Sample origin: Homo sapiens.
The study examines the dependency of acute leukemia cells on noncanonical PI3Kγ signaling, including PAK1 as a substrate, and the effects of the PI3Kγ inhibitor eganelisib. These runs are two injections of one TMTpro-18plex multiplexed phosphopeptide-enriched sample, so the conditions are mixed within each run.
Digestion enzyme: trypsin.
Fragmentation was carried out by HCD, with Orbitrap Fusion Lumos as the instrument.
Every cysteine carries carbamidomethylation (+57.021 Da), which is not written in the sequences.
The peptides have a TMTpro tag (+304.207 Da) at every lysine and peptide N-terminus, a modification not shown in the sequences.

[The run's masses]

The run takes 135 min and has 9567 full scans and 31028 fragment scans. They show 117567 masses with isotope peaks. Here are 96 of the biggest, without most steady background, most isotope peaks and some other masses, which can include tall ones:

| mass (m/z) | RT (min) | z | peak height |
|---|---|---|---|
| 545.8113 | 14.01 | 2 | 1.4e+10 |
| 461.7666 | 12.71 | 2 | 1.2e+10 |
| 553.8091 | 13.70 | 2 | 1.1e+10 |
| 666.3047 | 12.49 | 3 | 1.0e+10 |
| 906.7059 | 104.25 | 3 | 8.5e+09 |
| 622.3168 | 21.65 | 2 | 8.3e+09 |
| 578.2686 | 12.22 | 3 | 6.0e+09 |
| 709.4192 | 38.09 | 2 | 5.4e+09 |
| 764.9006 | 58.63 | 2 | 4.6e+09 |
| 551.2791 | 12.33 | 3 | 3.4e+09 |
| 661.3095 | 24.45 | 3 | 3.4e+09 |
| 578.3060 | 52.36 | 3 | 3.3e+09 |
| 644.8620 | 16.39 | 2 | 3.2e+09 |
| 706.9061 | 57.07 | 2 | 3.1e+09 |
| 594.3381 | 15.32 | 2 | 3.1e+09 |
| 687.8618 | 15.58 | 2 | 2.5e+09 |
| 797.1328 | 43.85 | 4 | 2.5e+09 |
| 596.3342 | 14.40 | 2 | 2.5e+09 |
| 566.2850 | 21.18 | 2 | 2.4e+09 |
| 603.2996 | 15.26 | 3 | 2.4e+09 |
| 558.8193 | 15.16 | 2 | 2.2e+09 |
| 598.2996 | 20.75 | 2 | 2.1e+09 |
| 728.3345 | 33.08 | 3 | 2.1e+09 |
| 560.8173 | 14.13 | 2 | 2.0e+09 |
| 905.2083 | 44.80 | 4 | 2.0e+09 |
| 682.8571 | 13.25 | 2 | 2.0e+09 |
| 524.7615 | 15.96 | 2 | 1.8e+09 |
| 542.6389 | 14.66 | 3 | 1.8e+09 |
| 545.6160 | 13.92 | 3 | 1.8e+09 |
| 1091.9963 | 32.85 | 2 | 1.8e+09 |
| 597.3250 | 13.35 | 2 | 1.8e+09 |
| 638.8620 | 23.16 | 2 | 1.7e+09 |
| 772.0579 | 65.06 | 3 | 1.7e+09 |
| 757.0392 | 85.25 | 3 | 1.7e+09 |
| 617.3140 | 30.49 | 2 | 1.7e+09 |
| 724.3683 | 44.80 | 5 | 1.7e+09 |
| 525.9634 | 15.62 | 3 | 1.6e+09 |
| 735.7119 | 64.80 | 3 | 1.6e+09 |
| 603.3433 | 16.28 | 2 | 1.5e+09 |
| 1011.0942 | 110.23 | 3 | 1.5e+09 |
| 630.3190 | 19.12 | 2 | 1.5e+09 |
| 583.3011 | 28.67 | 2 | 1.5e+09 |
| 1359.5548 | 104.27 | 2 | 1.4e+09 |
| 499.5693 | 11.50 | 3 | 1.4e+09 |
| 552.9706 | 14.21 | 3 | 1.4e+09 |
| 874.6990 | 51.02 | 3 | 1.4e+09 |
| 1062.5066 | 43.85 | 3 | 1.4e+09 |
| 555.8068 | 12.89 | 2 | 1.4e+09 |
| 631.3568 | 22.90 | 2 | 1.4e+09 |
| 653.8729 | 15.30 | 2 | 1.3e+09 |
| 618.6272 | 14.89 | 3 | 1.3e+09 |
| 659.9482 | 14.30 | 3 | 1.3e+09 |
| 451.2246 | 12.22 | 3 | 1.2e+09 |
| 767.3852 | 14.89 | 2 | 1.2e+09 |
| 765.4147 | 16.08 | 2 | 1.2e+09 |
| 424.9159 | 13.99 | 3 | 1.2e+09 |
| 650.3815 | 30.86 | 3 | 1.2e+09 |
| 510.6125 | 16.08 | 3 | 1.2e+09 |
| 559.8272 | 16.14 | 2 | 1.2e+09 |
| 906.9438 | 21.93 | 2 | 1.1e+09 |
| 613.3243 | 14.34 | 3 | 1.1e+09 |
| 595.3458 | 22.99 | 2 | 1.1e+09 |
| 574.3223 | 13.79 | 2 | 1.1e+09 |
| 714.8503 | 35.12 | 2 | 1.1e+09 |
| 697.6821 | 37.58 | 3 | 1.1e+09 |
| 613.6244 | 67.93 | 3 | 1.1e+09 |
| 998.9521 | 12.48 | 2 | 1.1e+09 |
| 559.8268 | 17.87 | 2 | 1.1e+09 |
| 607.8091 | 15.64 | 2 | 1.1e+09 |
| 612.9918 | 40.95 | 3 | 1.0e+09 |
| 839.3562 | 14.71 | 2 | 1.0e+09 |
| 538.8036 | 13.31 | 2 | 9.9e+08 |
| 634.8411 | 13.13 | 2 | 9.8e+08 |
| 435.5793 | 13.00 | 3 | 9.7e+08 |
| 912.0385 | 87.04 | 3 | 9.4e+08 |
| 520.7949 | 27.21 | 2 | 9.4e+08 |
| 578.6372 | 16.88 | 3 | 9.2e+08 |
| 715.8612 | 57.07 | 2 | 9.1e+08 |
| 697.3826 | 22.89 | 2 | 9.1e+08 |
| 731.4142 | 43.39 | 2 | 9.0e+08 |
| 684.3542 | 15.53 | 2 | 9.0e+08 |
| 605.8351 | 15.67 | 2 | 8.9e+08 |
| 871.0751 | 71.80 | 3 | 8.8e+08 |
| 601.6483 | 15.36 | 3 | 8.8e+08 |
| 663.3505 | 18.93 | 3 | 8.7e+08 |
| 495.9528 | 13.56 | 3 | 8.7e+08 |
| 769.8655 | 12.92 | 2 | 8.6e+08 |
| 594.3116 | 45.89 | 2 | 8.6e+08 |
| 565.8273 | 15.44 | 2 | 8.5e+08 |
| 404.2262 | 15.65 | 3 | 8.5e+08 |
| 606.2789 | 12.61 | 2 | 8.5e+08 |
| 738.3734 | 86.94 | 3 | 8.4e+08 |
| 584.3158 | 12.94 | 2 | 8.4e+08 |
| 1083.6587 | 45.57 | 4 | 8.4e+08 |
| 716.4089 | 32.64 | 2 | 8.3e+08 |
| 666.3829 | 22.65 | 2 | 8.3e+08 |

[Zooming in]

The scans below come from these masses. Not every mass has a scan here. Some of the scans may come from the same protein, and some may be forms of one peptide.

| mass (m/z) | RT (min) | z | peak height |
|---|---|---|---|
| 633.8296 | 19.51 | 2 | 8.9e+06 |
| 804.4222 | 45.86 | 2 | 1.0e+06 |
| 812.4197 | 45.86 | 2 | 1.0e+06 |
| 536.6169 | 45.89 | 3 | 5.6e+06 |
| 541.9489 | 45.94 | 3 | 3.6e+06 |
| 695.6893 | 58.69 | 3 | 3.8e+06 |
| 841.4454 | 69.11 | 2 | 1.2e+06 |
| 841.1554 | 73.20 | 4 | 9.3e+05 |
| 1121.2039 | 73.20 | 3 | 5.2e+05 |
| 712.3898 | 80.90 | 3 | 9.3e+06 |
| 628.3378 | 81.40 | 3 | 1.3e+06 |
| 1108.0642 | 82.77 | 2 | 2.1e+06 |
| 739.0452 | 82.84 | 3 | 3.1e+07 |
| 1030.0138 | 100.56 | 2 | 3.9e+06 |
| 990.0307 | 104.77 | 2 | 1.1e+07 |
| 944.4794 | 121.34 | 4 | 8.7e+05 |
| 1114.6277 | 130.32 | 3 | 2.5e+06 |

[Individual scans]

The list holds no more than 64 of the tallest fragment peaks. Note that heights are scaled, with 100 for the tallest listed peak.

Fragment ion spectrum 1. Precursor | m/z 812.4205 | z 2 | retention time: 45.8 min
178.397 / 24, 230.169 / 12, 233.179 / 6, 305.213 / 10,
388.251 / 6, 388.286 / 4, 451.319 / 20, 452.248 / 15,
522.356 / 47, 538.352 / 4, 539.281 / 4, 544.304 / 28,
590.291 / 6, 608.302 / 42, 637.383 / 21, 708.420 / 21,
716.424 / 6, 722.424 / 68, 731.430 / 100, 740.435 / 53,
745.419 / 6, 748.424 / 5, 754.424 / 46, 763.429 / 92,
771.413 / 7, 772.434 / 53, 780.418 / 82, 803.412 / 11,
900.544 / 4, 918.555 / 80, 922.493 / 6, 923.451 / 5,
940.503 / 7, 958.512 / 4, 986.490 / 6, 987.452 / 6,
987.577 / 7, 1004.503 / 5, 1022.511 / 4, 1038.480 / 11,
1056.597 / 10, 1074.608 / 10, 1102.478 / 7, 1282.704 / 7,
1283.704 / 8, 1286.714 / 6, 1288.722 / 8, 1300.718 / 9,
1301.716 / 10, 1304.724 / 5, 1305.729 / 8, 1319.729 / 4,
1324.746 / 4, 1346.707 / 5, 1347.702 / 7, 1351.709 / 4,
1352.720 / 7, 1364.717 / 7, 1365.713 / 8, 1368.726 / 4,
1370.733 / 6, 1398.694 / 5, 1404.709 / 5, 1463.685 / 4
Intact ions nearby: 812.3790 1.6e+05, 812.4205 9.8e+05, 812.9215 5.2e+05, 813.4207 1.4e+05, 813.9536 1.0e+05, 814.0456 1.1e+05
Match: M[Oxidation]SS[Phospho]PLADAK (near certain, 99%)
From: Nuclear pore complex protein Nup153 (NUP153, P49790)
What each peak is: 451.319 [y(1)+], 522.356 [y(2)+], 637.383 [y(3)+], 708.420 [y(4)+], 918.555 [y(6)+], 452.248 [b(1)+], 539.281 [b(2)+], 987.452 [b(6)+], 1102.478 [b(7)+], 900.544 [y(6)-H2O+], 987.577 [y(7)-H3PO4+], 1074.608 [y(8)-H3PO4+], 608.302 [b(3)-H3PO4+], 923.451 [b(6)-CH4SO+], 1004.503 [b(7)-H3PO4+], 1038.480 [b(7)-CH4SO+], 763.429 [parent-H3PO4++], 780.418 [parent-CH4SO++], 803.412 [parent-H2O++], 305.213 [cleaved tag]

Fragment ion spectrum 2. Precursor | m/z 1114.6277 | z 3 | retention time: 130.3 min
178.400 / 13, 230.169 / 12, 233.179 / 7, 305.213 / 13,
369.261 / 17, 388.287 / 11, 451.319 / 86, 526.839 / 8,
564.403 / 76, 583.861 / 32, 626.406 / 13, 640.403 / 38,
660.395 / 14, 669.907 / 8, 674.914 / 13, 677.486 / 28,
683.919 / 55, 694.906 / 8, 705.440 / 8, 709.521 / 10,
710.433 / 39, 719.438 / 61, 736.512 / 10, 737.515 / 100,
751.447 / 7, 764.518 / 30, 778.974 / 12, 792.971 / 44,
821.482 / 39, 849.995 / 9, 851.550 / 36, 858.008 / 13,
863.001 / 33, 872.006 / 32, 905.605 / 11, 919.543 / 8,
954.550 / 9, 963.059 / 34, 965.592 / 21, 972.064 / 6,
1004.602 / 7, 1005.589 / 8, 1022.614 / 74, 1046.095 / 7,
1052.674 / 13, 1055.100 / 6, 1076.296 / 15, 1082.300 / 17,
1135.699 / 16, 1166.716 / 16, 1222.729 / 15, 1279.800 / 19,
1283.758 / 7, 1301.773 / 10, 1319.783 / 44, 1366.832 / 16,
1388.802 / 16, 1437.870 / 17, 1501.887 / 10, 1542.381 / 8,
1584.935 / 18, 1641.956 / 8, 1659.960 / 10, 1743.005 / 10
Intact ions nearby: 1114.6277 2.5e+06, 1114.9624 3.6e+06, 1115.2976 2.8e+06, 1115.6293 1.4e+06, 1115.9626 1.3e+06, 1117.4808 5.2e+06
Match: KPAFNLSAFGTLS[Phospho]PSLGNSSILK (near certain, 99%)
From: Nuclear pore complex protein Nup153 (NUP153, P49790)
What each peak is: 451.319 [y(1)+], 564.403 [y(2)+], 677.486 [y(3)+], 764.518 [y(4)+], 851.550 [y(5)+], 965.592 [y(6)+], 1022.614 [y(7)+], 1135.699 [y(8)+], 1222.729 [y(9)+], 1319.783 [y(10)+], 660.395 [y(10)++], 737.515 [b(1)+], 369.261 [b(1)++], 905.605 [b(3)+], 1052.674 [b(4)+], 526.839 [b(4)++], 1166.716 [b(5)+], 583.861 [b(5)++], 1279.800 [b(6)+], 640.403 [b(6)++], 1366.832 [b(7)+], 683.919 [b(7)++], 1437.870 [b(8)+], 719.438 [b(8)++], 1584.935 [b(9)+], 792.971 [b(9)++], 1641.956 [b(10)+], 821.482 [b(10)++], 1743.005 [b(11)+], 872.006 [b(11)++], 1004.602 [y(7)-H2O+], 1005.589 [y(7)-NH3+], 1301.773 [y(10)-H2O+], 1388.802 [y(11)-H3PO4+], 694.906 [y(11)-H3PO4++], 1501.887 [y(12)-H3PO4+], 751.447 [y(12)-H3PO4++], 1659.960 [y(14)-H3PO4+], 674.914 [b(7)-H2O++], 710.433 [b(8)-H2O++], 863.001 [b(11)-H2O++], 919.543 [b(12)-H2O++], 963.059 [b(13)-H3PO4++], 1055.100 [b(15)-H3PO4++], 709.521 [a(1)+], 305.213 [cleaved tag]

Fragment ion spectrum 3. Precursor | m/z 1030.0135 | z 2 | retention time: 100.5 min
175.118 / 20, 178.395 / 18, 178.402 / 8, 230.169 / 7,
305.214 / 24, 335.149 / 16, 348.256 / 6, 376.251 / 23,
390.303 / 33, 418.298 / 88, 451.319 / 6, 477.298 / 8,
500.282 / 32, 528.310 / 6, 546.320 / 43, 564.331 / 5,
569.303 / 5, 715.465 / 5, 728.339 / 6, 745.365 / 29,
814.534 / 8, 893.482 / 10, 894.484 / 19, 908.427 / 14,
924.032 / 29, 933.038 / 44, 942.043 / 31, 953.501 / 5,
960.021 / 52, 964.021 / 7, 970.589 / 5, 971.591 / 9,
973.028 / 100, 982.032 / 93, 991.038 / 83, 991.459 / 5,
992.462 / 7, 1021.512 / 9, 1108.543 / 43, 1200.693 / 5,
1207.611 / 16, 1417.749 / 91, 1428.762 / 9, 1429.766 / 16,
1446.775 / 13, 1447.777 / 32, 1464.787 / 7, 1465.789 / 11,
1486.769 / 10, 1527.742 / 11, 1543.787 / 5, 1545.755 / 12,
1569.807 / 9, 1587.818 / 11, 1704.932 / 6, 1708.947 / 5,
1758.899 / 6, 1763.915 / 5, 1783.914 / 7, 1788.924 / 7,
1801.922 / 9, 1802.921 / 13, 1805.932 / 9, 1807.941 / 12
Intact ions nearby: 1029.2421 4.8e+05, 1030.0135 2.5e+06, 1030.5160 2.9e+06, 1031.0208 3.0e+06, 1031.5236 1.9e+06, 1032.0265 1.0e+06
Match: IPSIVSS[Phospho]PLNS[Phospho]PLDR (likely, 75%) / IPSIVS[Phospho]SPLNS[Phospho]PLDR (long shot, 20%)
From: Nuclear pore complex protein Nup153 (NUP153, P49790)
What each peak is, taking the likeliest candidate: 175.118 [y(1)+], 500.282 [y(4)+], 991.459 [y(8)+], 418.298 [b(1)+], 715.465 [b(4)+], 814.534 [b(5)+], 569.303 [y(5)-H3PO4+], 893.482 [y(8)-H3PO4+], 970.589 [b(7)-H3PO4+], 390.303 [a(1)+], 305.214 [cleaved tag]

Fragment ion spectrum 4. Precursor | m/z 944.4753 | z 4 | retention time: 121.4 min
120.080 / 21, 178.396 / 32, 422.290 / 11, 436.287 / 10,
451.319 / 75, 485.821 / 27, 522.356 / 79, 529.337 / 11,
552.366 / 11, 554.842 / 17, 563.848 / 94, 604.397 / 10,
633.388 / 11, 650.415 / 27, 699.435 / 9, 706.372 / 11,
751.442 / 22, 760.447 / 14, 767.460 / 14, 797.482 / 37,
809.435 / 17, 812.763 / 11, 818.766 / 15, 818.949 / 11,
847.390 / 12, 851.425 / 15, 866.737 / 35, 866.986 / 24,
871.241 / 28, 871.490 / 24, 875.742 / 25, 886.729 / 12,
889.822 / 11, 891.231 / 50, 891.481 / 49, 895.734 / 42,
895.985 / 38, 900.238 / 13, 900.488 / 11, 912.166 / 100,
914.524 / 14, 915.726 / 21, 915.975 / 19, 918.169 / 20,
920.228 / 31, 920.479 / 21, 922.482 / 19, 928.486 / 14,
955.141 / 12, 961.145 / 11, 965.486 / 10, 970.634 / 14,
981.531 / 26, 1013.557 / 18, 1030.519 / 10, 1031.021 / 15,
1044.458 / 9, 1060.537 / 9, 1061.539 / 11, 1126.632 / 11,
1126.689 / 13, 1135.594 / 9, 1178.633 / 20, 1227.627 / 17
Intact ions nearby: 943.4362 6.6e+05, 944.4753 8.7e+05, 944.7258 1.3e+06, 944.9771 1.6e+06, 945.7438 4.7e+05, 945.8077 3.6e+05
Match: no peptide assigned

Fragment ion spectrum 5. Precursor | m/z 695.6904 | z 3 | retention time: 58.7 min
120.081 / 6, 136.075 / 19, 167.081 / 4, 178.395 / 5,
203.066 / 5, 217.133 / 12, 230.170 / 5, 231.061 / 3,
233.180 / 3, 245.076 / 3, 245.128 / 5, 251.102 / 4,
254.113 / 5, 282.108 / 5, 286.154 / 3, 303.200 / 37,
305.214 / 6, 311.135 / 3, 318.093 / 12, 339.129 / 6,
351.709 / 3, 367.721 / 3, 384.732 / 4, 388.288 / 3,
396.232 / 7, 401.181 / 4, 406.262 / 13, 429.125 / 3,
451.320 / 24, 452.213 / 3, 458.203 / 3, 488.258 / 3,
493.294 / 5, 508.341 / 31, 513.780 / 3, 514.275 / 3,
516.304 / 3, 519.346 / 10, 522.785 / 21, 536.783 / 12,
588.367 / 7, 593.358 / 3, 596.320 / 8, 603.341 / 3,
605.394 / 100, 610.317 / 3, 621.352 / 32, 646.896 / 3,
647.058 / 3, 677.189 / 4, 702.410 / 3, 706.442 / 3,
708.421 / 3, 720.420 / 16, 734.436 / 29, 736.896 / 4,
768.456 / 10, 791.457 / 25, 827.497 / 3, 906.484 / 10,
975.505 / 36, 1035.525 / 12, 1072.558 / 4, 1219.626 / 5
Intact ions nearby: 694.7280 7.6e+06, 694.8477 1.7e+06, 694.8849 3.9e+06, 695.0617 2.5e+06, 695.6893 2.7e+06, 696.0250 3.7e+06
Match: TSQLGDS[Phospho]PFYPGK (near certain, 99%)
From: Nuclear pore complex protein Nup153 (NUP153, P49790)
What each peak is: 451.320 [y(1)+], 508.341 [y(2)+], 605.394 [y(3)+], 303.200 [y(3)++], 768.456 [y(4)+], 384.732 [y(4)++], 406.262 [b(1)+], 493.294 [b(2)+], 621.352 [b(3)+], 734.436 [b(4)+], 791.457 [b(5)+], 906.484 [b(6)+], 588.367 [y(3)-NH3+], 603.341 [b(3)-H2O+], 975.505 [b(7)-H3PO4+], 1072.558 [b(8)-H3PO4+], 1219.626 [b(9)-H3PO4+], 593.358 [a(3)+], 706.442 [a(4)+], 217.133 [internal PF-CO], 245.128 [internal PF], 120.081 [imm F], 136.075 [imm Y], 305.214 [cleaved tag]

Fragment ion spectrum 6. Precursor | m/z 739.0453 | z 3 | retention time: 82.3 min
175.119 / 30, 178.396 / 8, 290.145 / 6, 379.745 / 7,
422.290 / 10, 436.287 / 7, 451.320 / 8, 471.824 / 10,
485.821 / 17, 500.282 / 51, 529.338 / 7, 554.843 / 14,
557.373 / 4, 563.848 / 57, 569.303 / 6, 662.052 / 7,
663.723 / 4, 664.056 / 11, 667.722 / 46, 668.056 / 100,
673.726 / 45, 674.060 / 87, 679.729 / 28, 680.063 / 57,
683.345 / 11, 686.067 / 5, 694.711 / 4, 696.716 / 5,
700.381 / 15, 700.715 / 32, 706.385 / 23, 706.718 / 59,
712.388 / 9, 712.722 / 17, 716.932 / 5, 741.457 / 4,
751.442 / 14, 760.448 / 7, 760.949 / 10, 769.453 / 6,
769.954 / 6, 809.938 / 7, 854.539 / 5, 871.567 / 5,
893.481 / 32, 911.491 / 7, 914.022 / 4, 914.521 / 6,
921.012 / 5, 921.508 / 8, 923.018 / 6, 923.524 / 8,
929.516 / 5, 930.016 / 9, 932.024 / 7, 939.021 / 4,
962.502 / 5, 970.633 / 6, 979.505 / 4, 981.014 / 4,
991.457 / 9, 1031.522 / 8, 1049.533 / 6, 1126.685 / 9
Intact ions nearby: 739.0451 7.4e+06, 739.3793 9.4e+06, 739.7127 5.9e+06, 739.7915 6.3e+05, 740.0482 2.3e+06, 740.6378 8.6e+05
Match: RIPSIVSS[Phospho]PLNS[Phospho]PLDR (very likely, 95%)
From: Nuclear pore complex protein Nup153 (NUP153, P49790)
What each peak is: 175.119 [y(1)+], 290.145 [y(2)+], 500.282 [y(4)+], 991.457 [y(8)+], 379.745 [b(4)++], 871.567 [b(5)+], 436.287 [b(5)++], 970.633 [b(6)+], 485.821 [b(6)++], 529.338 [b(7)++], 569.303 [y(5)-H3PO4+], 683.345 [y(6)-H3PO4+], 893.481 [y(8)-H3PO4+], 557.373 [b(2)-NH3+], 741.457 [b(4)-NH3+], 854.539 [b(5)-NH3+], 1126.685 [b(8)-H3PO4+], 563.848 [b(8)-H3PO4++], 706.385 [parent-H3PO4+++]

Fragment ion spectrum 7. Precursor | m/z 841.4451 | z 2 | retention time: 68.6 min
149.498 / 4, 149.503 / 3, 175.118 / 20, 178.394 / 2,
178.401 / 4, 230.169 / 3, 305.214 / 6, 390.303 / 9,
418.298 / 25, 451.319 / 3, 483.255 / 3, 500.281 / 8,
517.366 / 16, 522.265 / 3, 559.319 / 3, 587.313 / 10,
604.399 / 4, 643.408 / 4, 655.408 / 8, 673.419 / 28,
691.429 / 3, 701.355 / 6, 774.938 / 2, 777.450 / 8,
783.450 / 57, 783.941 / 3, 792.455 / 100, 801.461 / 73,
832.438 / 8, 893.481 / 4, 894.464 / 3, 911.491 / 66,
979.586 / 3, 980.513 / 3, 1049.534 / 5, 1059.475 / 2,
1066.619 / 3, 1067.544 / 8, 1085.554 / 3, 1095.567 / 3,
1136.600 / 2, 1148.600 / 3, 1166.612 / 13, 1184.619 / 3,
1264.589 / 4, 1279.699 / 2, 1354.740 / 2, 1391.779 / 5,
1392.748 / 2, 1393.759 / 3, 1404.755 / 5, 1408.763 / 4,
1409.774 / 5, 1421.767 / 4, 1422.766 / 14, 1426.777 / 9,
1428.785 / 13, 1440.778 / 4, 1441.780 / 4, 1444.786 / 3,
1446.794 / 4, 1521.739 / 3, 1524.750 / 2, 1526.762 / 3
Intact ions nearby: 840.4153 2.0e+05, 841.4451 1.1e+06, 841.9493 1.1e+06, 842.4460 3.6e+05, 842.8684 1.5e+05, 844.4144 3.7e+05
Match: IVSS[Phospho]PLNSPLDR (near certain, 99%)
From: Nuclear pore complex protein Nup153 (NUP153, P49790)
What each peak is: 175.118 [y(1)+], 500.281 [y(4)+], 587.313 [y(5)+], 701.355 [y(6)+], 911.491 [y(8)+], 1264.589 [y(11)+], 418.298 [b(1)+], 517.366 [b(2)+], 604.399 [b(3)+], 1095.567 [b(7)+], 1392.748 [b(10)+], 483.255 [y(4)-NH3+], 893.481 [y(8)-H2O+], 894.464 [y(8)-NH3+], 980.513 [y(9)-H3PO4+], 1067.544 [y(10)-H3PO4+], 1166.612 [y(11)-H3PO4+], 673.419 [b(4)-H3PO4+], 390.303 [a(1)+], 792.455 [parent-H3PO4++], 832.438 [parent-H2O++], 305.214 [cleaved tag], 1393.759 [b(10)+ iso1]

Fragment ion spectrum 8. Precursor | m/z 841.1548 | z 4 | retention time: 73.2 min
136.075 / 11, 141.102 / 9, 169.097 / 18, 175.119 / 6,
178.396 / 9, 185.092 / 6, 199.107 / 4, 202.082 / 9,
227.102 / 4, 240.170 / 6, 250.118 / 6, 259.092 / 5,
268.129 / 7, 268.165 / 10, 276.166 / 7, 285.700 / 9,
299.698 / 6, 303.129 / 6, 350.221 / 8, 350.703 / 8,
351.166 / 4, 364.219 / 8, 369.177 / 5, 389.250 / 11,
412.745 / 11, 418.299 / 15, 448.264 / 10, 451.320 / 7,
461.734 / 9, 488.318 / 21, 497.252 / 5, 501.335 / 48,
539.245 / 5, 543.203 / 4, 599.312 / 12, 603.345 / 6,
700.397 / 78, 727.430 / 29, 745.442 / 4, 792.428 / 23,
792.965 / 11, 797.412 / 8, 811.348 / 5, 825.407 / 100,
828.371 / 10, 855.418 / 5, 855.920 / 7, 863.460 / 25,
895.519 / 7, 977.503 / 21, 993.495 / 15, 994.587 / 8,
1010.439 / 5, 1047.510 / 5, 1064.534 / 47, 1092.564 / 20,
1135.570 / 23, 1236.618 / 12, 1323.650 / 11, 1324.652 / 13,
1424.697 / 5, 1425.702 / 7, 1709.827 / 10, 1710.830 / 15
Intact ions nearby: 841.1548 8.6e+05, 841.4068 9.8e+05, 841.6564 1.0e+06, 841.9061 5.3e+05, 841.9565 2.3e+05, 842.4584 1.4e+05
Match: IT[Phospho]PEPAVSNTEEPSTTSTASNYPDVLTR (near certain, 99%)
From: Nuclear pore complex protein Nup153 (NUP153, P49790)
What each peak is: 175.119 [y(1)+], 276.166 [y(2)+], 389.250 [y(3)+], 488.318 [y(4)+], 603.345 [y(5)+], 700.397 [y(6)+], 350.703 [y(6)++], 863.460 [y(7)+], 977.503 [y(8)+], 1064.534 [y(9)+], 1135.570 [y(10)+], 1236.618 [y(11)+], 1323.650 [y(12)+], 1424.697 [y(13)+], 1709.827 [y(16)+], 855.418 [y(16)++], 418.299 [b(1)+], 599.312 [b(2)+], 825.407 [b(4)+], 993.495 [b(6)+], 1092.564 [b(7)+], 1047.510 [y(9)-NH3+], 501.335 [b(2)-H3PO4+], 727.430 [b(4)-H3PO4+], 895.519 [b(6)-H3PO4+], 994.587 [b(7)-H3PO4+], 797.412 [a(4)+], 141.102 [internal PA-CO], 169.097 [internal PA], 185.092 [internal PS], 199.107 [internal PE-CO], 202.082 [internal SN], 227.102 [internal PE], 259.092 [internal EE], 268.165 [internal PAV], 303.129 [internal SNT], 136.075 [imm Y], 855.920 [y(16)++ iso1], 1324.652 [y(12)+ iso1], 1425.702 [y(13)+ iso1], 1710.830 [y(16)+ iso1]

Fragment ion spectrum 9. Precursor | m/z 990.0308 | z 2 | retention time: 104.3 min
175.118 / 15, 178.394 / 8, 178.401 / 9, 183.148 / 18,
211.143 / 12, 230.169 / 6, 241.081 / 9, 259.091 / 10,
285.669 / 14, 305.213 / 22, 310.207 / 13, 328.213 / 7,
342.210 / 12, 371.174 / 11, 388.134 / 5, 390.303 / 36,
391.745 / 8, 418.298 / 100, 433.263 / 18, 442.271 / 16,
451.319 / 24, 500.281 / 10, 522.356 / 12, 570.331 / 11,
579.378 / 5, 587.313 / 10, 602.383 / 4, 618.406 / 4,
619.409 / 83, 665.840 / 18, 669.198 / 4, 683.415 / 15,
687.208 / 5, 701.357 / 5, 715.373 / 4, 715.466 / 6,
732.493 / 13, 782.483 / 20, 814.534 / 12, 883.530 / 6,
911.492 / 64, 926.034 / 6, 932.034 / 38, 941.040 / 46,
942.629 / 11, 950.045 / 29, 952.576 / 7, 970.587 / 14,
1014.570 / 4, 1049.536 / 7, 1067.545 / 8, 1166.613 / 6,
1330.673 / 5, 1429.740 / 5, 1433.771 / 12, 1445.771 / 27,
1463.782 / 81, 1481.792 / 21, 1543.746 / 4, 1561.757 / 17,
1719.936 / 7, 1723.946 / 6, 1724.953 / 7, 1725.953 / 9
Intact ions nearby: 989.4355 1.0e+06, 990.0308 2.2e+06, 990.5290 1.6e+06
Against scan 7, this peptide measures about 297.17 Da heavier. Shared peaks include scan 7's b(1)+, y(1)+, y(4)+, y(5)+, y(6)+ and y(8)+. Shifted by that mass: scan 7's b(2)+ to 814.534 (b(5)+ here), y(11)+ to 1561.757 (y(14)+ here).
Match: IPSIVSS[Phospho]PLNSPLDR (likely, 80%) / IPSIVS[Phospho]SPLNSPLDR (long shot, 15%)
From: Nuclear pore complex protein Nup153 (NUP153, P49790)
What each peak is, taking the likeliest candidate: 175.118 [y(1)+], 500.281 [y(4)+], 587.313 [y(5)+], 701.357 [y(6)+], 911.492 [y(8)+], 1561.757 [y(14)+], 418.298 [b(1)+], 602.383 [b(3)+], 715.466 [b(4)+], 814.534 [b(5)+], 1067.545 [y(10)-H3PO4+], 1166.613 [y(11)-H3PO4+], 1463.782 [y(14)-H3PO4+], 1543.746 [y(14)-H2O+], 970.587 [b(7)-H3PO4+], 390.303 [a(1)+], 941.040 [parent-H3PO4++], 183.148 [internal PL-CO], 211.143 [internal PL], 305.213 [cleaved tag]

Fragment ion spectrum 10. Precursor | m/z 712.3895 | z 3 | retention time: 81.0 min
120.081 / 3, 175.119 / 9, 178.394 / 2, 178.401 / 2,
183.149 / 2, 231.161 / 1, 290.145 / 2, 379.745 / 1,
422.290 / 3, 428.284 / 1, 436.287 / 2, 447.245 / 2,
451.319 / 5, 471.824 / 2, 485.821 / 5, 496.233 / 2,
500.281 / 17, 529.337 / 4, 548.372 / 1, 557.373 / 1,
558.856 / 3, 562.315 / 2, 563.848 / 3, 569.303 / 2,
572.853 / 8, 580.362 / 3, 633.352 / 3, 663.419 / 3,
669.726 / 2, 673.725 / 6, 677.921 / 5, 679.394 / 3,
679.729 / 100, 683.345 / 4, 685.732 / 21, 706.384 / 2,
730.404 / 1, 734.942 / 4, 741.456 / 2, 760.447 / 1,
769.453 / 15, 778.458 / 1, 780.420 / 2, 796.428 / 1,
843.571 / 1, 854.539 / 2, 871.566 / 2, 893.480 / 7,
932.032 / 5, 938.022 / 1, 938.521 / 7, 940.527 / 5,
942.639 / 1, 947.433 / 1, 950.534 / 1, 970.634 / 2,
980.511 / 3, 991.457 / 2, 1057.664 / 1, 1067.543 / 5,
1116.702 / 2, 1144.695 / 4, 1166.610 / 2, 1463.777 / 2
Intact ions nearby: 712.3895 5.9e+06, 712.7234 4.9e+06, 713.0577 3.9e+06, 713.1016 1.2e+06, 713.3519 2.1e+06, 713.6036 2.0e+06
Relative to scan 6, the neutral mass is about 79.97 Da lighter. Shared peaks include that scan's b(5)++, b(6)+, b(6)++, b(7)++, y(1)+, y(2)+, y(4)+ and y(8)+.
Match: RIPSIVSSPLNS[Phospho]PLDR (near certain, 99%)
From: Nuclear pore complex protein Nup153 (NUP153, P49790)
What each peak is: 175.119 [y(1)+], 290.145 [y(2)+], 500.281 [y(4)+], 991.457 [y(8)+], 496.233 [y(8)++], 231.161 [b(1)++], 379.745 [b(4)++], 871.566 [b(5)+], 436.287 [b(5)++], 970.634 [b(6)+], 485.821 [b(6)++], 1057.664 [b(7)+], 529.337 [b(7)++], 1144.695 [b(8)+], 572.853 [b(8)++], 677.921 [b(10)++], 734.942 [b(11)++], 569.303 [y(5)-H3PO4+], 683.345 [y(6)-H3PO4+], 796.428 [y(7)-H3PO4+], 893.480 [y(8)-H3PO4+], 447.245 [y(8)-H3PO4++], 980.511 [y(9)-H3PO4+], 1067.543 [y(10)-H3PO4+], 1166.610 [y(11)-H3PO4+], 1463.777 [y(14)-H3PO4+], 557.373 [b(2)-NH3+], 741.456 [b(4)-NH3+], 854.539 [b(5)-NH3+], 563.848 [b(8)-H2O++], 769.453 [b(12)-H3PO4++], 932.032 [b(15)-H3PO4++], 843.571 [a(5)+], 942.639 [a(6)+], 1116.702 [a(8)+], 679.729 [parent-H3PO4+++], 706.384 [parent-H2O+++]

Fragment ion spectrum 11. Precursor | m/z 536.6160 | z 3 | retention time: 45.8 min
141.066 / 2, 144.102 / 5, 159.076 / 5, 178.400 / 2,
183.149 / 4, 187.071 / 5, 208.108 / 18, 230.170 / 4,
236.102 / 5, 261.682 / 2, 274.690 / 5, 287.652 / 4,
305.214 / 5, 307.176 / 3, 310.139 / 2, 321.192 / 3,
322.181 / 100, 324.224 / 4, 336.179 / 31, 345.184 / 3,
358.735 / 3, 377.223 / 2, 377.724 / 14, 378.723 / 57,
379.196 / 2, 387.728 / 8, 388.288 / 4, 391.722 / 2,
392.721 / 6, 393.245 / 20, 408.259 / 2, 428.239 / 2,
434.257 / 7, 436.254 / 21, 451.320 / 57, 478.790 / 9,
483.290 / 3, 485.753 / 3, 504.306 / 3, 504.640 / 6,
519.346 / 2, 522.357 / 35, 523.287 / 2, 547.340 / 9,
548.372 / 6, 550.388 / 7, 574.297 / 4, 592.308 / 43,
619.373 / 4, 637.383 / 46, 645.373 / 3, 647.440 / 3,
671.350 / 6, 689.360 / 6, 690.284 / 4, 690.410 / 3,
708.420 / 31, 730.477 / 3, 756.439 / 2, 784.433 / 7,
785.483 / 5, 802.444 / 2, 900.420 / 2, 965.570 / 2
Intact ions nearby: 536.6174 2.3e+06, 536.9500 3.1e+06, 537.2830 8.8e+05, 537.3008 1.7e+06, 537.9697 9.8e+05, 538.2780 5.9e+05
Relative to scan 1, the neutral mass is about 16.00 Da lighter. Shared peaks include scan 1's y(1)+, y(2)+, y(3)+ and y(4)+. Moved by the same mass: scan 1's b(1)+ to 436.254, b(2)+ to 523.287.
Match: MSS[Phospho]PLADAK (near certain, 98%)
From: Nuclear pore complex protein Nup153 (NUP153, P49790)
What each peak is: 451.320 [y(1)+], 522.357 [y(2)+], 261.682 [y(2)++], 637.383 [y(3)+], 708.420 [y(4)+], 436.254 [b(1)+], 523.287 [b(2)+], 690.284 [b(3)+], 900.420 [b(5)+], 619.373 [y(3)-H2O+], 690.410 [y(4)-H2O+], 592.308 [b(3)-H3PO4+], 689.360 [b(4)-H3PO4+], 802.444 [b(5)-H3PO4+], 408.259 [a(1)+], 305.214 [cleaved tag]

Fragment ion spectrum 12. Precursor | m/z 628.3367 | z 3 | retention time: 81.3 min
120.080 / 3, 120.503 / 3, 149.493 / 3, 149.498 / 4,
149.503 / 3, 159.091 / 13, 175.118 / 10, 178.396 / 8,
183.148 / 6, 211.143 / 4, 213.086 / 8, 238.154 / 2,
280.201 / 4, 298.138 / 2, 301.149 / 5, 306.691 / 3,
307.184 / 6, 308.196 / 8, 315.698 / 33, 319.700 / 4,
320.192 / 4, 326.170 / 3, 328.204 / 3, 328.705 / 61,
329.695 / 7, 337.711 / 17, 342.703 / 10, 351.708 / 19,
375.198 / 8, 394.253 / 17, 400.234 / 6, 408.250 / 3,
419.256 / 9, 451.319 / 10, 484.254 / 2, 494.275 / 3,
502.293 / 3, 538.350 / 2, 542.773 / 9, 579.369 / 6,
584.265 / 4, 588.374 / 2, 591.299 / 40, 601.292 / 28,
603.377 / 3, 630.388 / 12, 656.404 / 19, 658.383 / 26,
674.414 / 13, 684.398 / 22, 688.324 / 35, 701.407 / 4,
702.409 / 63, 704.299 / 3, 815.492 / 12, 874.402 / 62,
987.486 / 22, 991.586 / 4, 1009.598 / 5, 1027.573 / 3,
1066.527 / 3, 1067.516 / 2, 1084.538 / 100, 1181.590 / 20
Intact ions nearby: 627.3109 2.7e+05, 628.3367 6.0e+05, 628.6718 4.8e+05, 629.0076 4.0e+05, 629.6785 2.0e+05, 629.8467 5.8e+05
Match: NTS[Dehydrated]LPPLWSPEAER (toss-up, 55%) / NT[Dehydrated]SLPPLWSPEAER (long shot, 35%)
From: Nuclear pore complex protein Nup153 (NUP153, P49790)
What each peak is, taking the likeliest candidate: 175.118 [y(1)+], 375.198 [y(3)+], 601.292 [y(5)+], 301.149 [y(5)++], 688.324 [y(6)+], 874.402 [y(7)+], 987.486 [y(8)+], 1084.538 [y(9)+], 542.773 [y(9)++], 1181.590 [y(10)+], 591.299 [y(10)++], 419.256 [b(1)+], 702.409 [b(4)+], 1009.598 [b(7)+], 584.265 [y(5)-NH3+], 1066.527 [y(9)-H2O+], 1067.516 [y(9)-NH3+], 502.293 [b(2)-H2O+], 684.398 [b(4)-H2O+], 991.586 [b(7)-H2O+], 674.414 [a(4)+], 183.148 [internal LP-CO], 211.143 [internal LP], 298.138 [internal PEA], 308.196 [internal LPP], 484.254 [internal PLWS], 494.275 [internal PPLW], 159.091 [imm W]

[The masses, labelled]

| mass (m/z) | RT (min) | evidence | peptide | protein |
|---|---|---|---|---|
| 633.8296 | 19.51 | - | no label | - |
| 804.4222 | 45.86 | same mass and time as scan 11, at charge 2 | MSS[Phospho]PLADAK | NUP153 |
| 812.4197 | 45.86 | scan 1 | M[Oxidation]SS[Phospho]PLADAK | NUP153 |
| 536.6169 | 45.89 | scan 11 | MSS[Phospho]PLADAK | NUP153 |
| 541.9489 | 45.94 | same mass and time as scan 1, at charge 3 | M[Oxidation]SS[Phospho]PLADAK | NUP153 |
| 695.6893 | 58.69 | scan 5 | TSQLGDS[Phospho]PFYPGK | NUP153 |
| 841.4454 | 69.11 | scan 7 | IVSS[Phospho]PLNSPLDR | NUP153 |
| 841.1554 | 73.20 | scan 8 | IT[Phospho]PEPAVSNTEEPSTTSTASNYPDVLTR | NUP153 |
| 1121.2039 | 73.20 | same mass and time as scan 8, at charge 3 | IT[Phospho]PEPAVSNTEEPSTTSTASNYPDVLTR | NUP153 |
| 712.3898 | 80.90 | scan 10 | RIPSIVSSPLNS[Phospho]PLDR | NUP153 |
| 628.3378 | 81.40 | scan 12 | NTS[Dehydrated]LPPLWSPEAER (site uncertain) | NUP153 |
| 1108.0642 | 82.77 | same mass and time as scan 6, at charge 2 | RIPSIVSS[Phospho]PLNS[Phospho]PLDR | NUP153 |
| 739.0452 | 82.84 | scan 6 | RIPSIVSS[Phospho]PLNS[Phospho]PLDR | NUP153 |
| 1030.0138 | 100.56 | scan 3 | IPSIVSS[Phospho]PLNS[Phospho]PLDR (site uncertain) | NUP153 |
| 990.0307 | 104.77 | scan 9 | IPSIVSS[Phospho]PLNSPLDR (site uncertain) | NUP153 |
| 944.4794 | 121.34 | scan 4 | no label | - |
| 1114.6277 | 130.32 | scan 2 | KPAFNLSAFGTLS[Phospho]PSLGNSSILK | NUP153 |

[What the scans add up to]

- Scans 1, 2, 3, 5, 6, 7, 8, 9, 10, 11 and 12: 8 peptides of Nuclear pore complex protein Nup153 (NUP153, P49790). These scans cover residues 101-128, 201-214, 228-263 and 318-342 of its 1475 residues.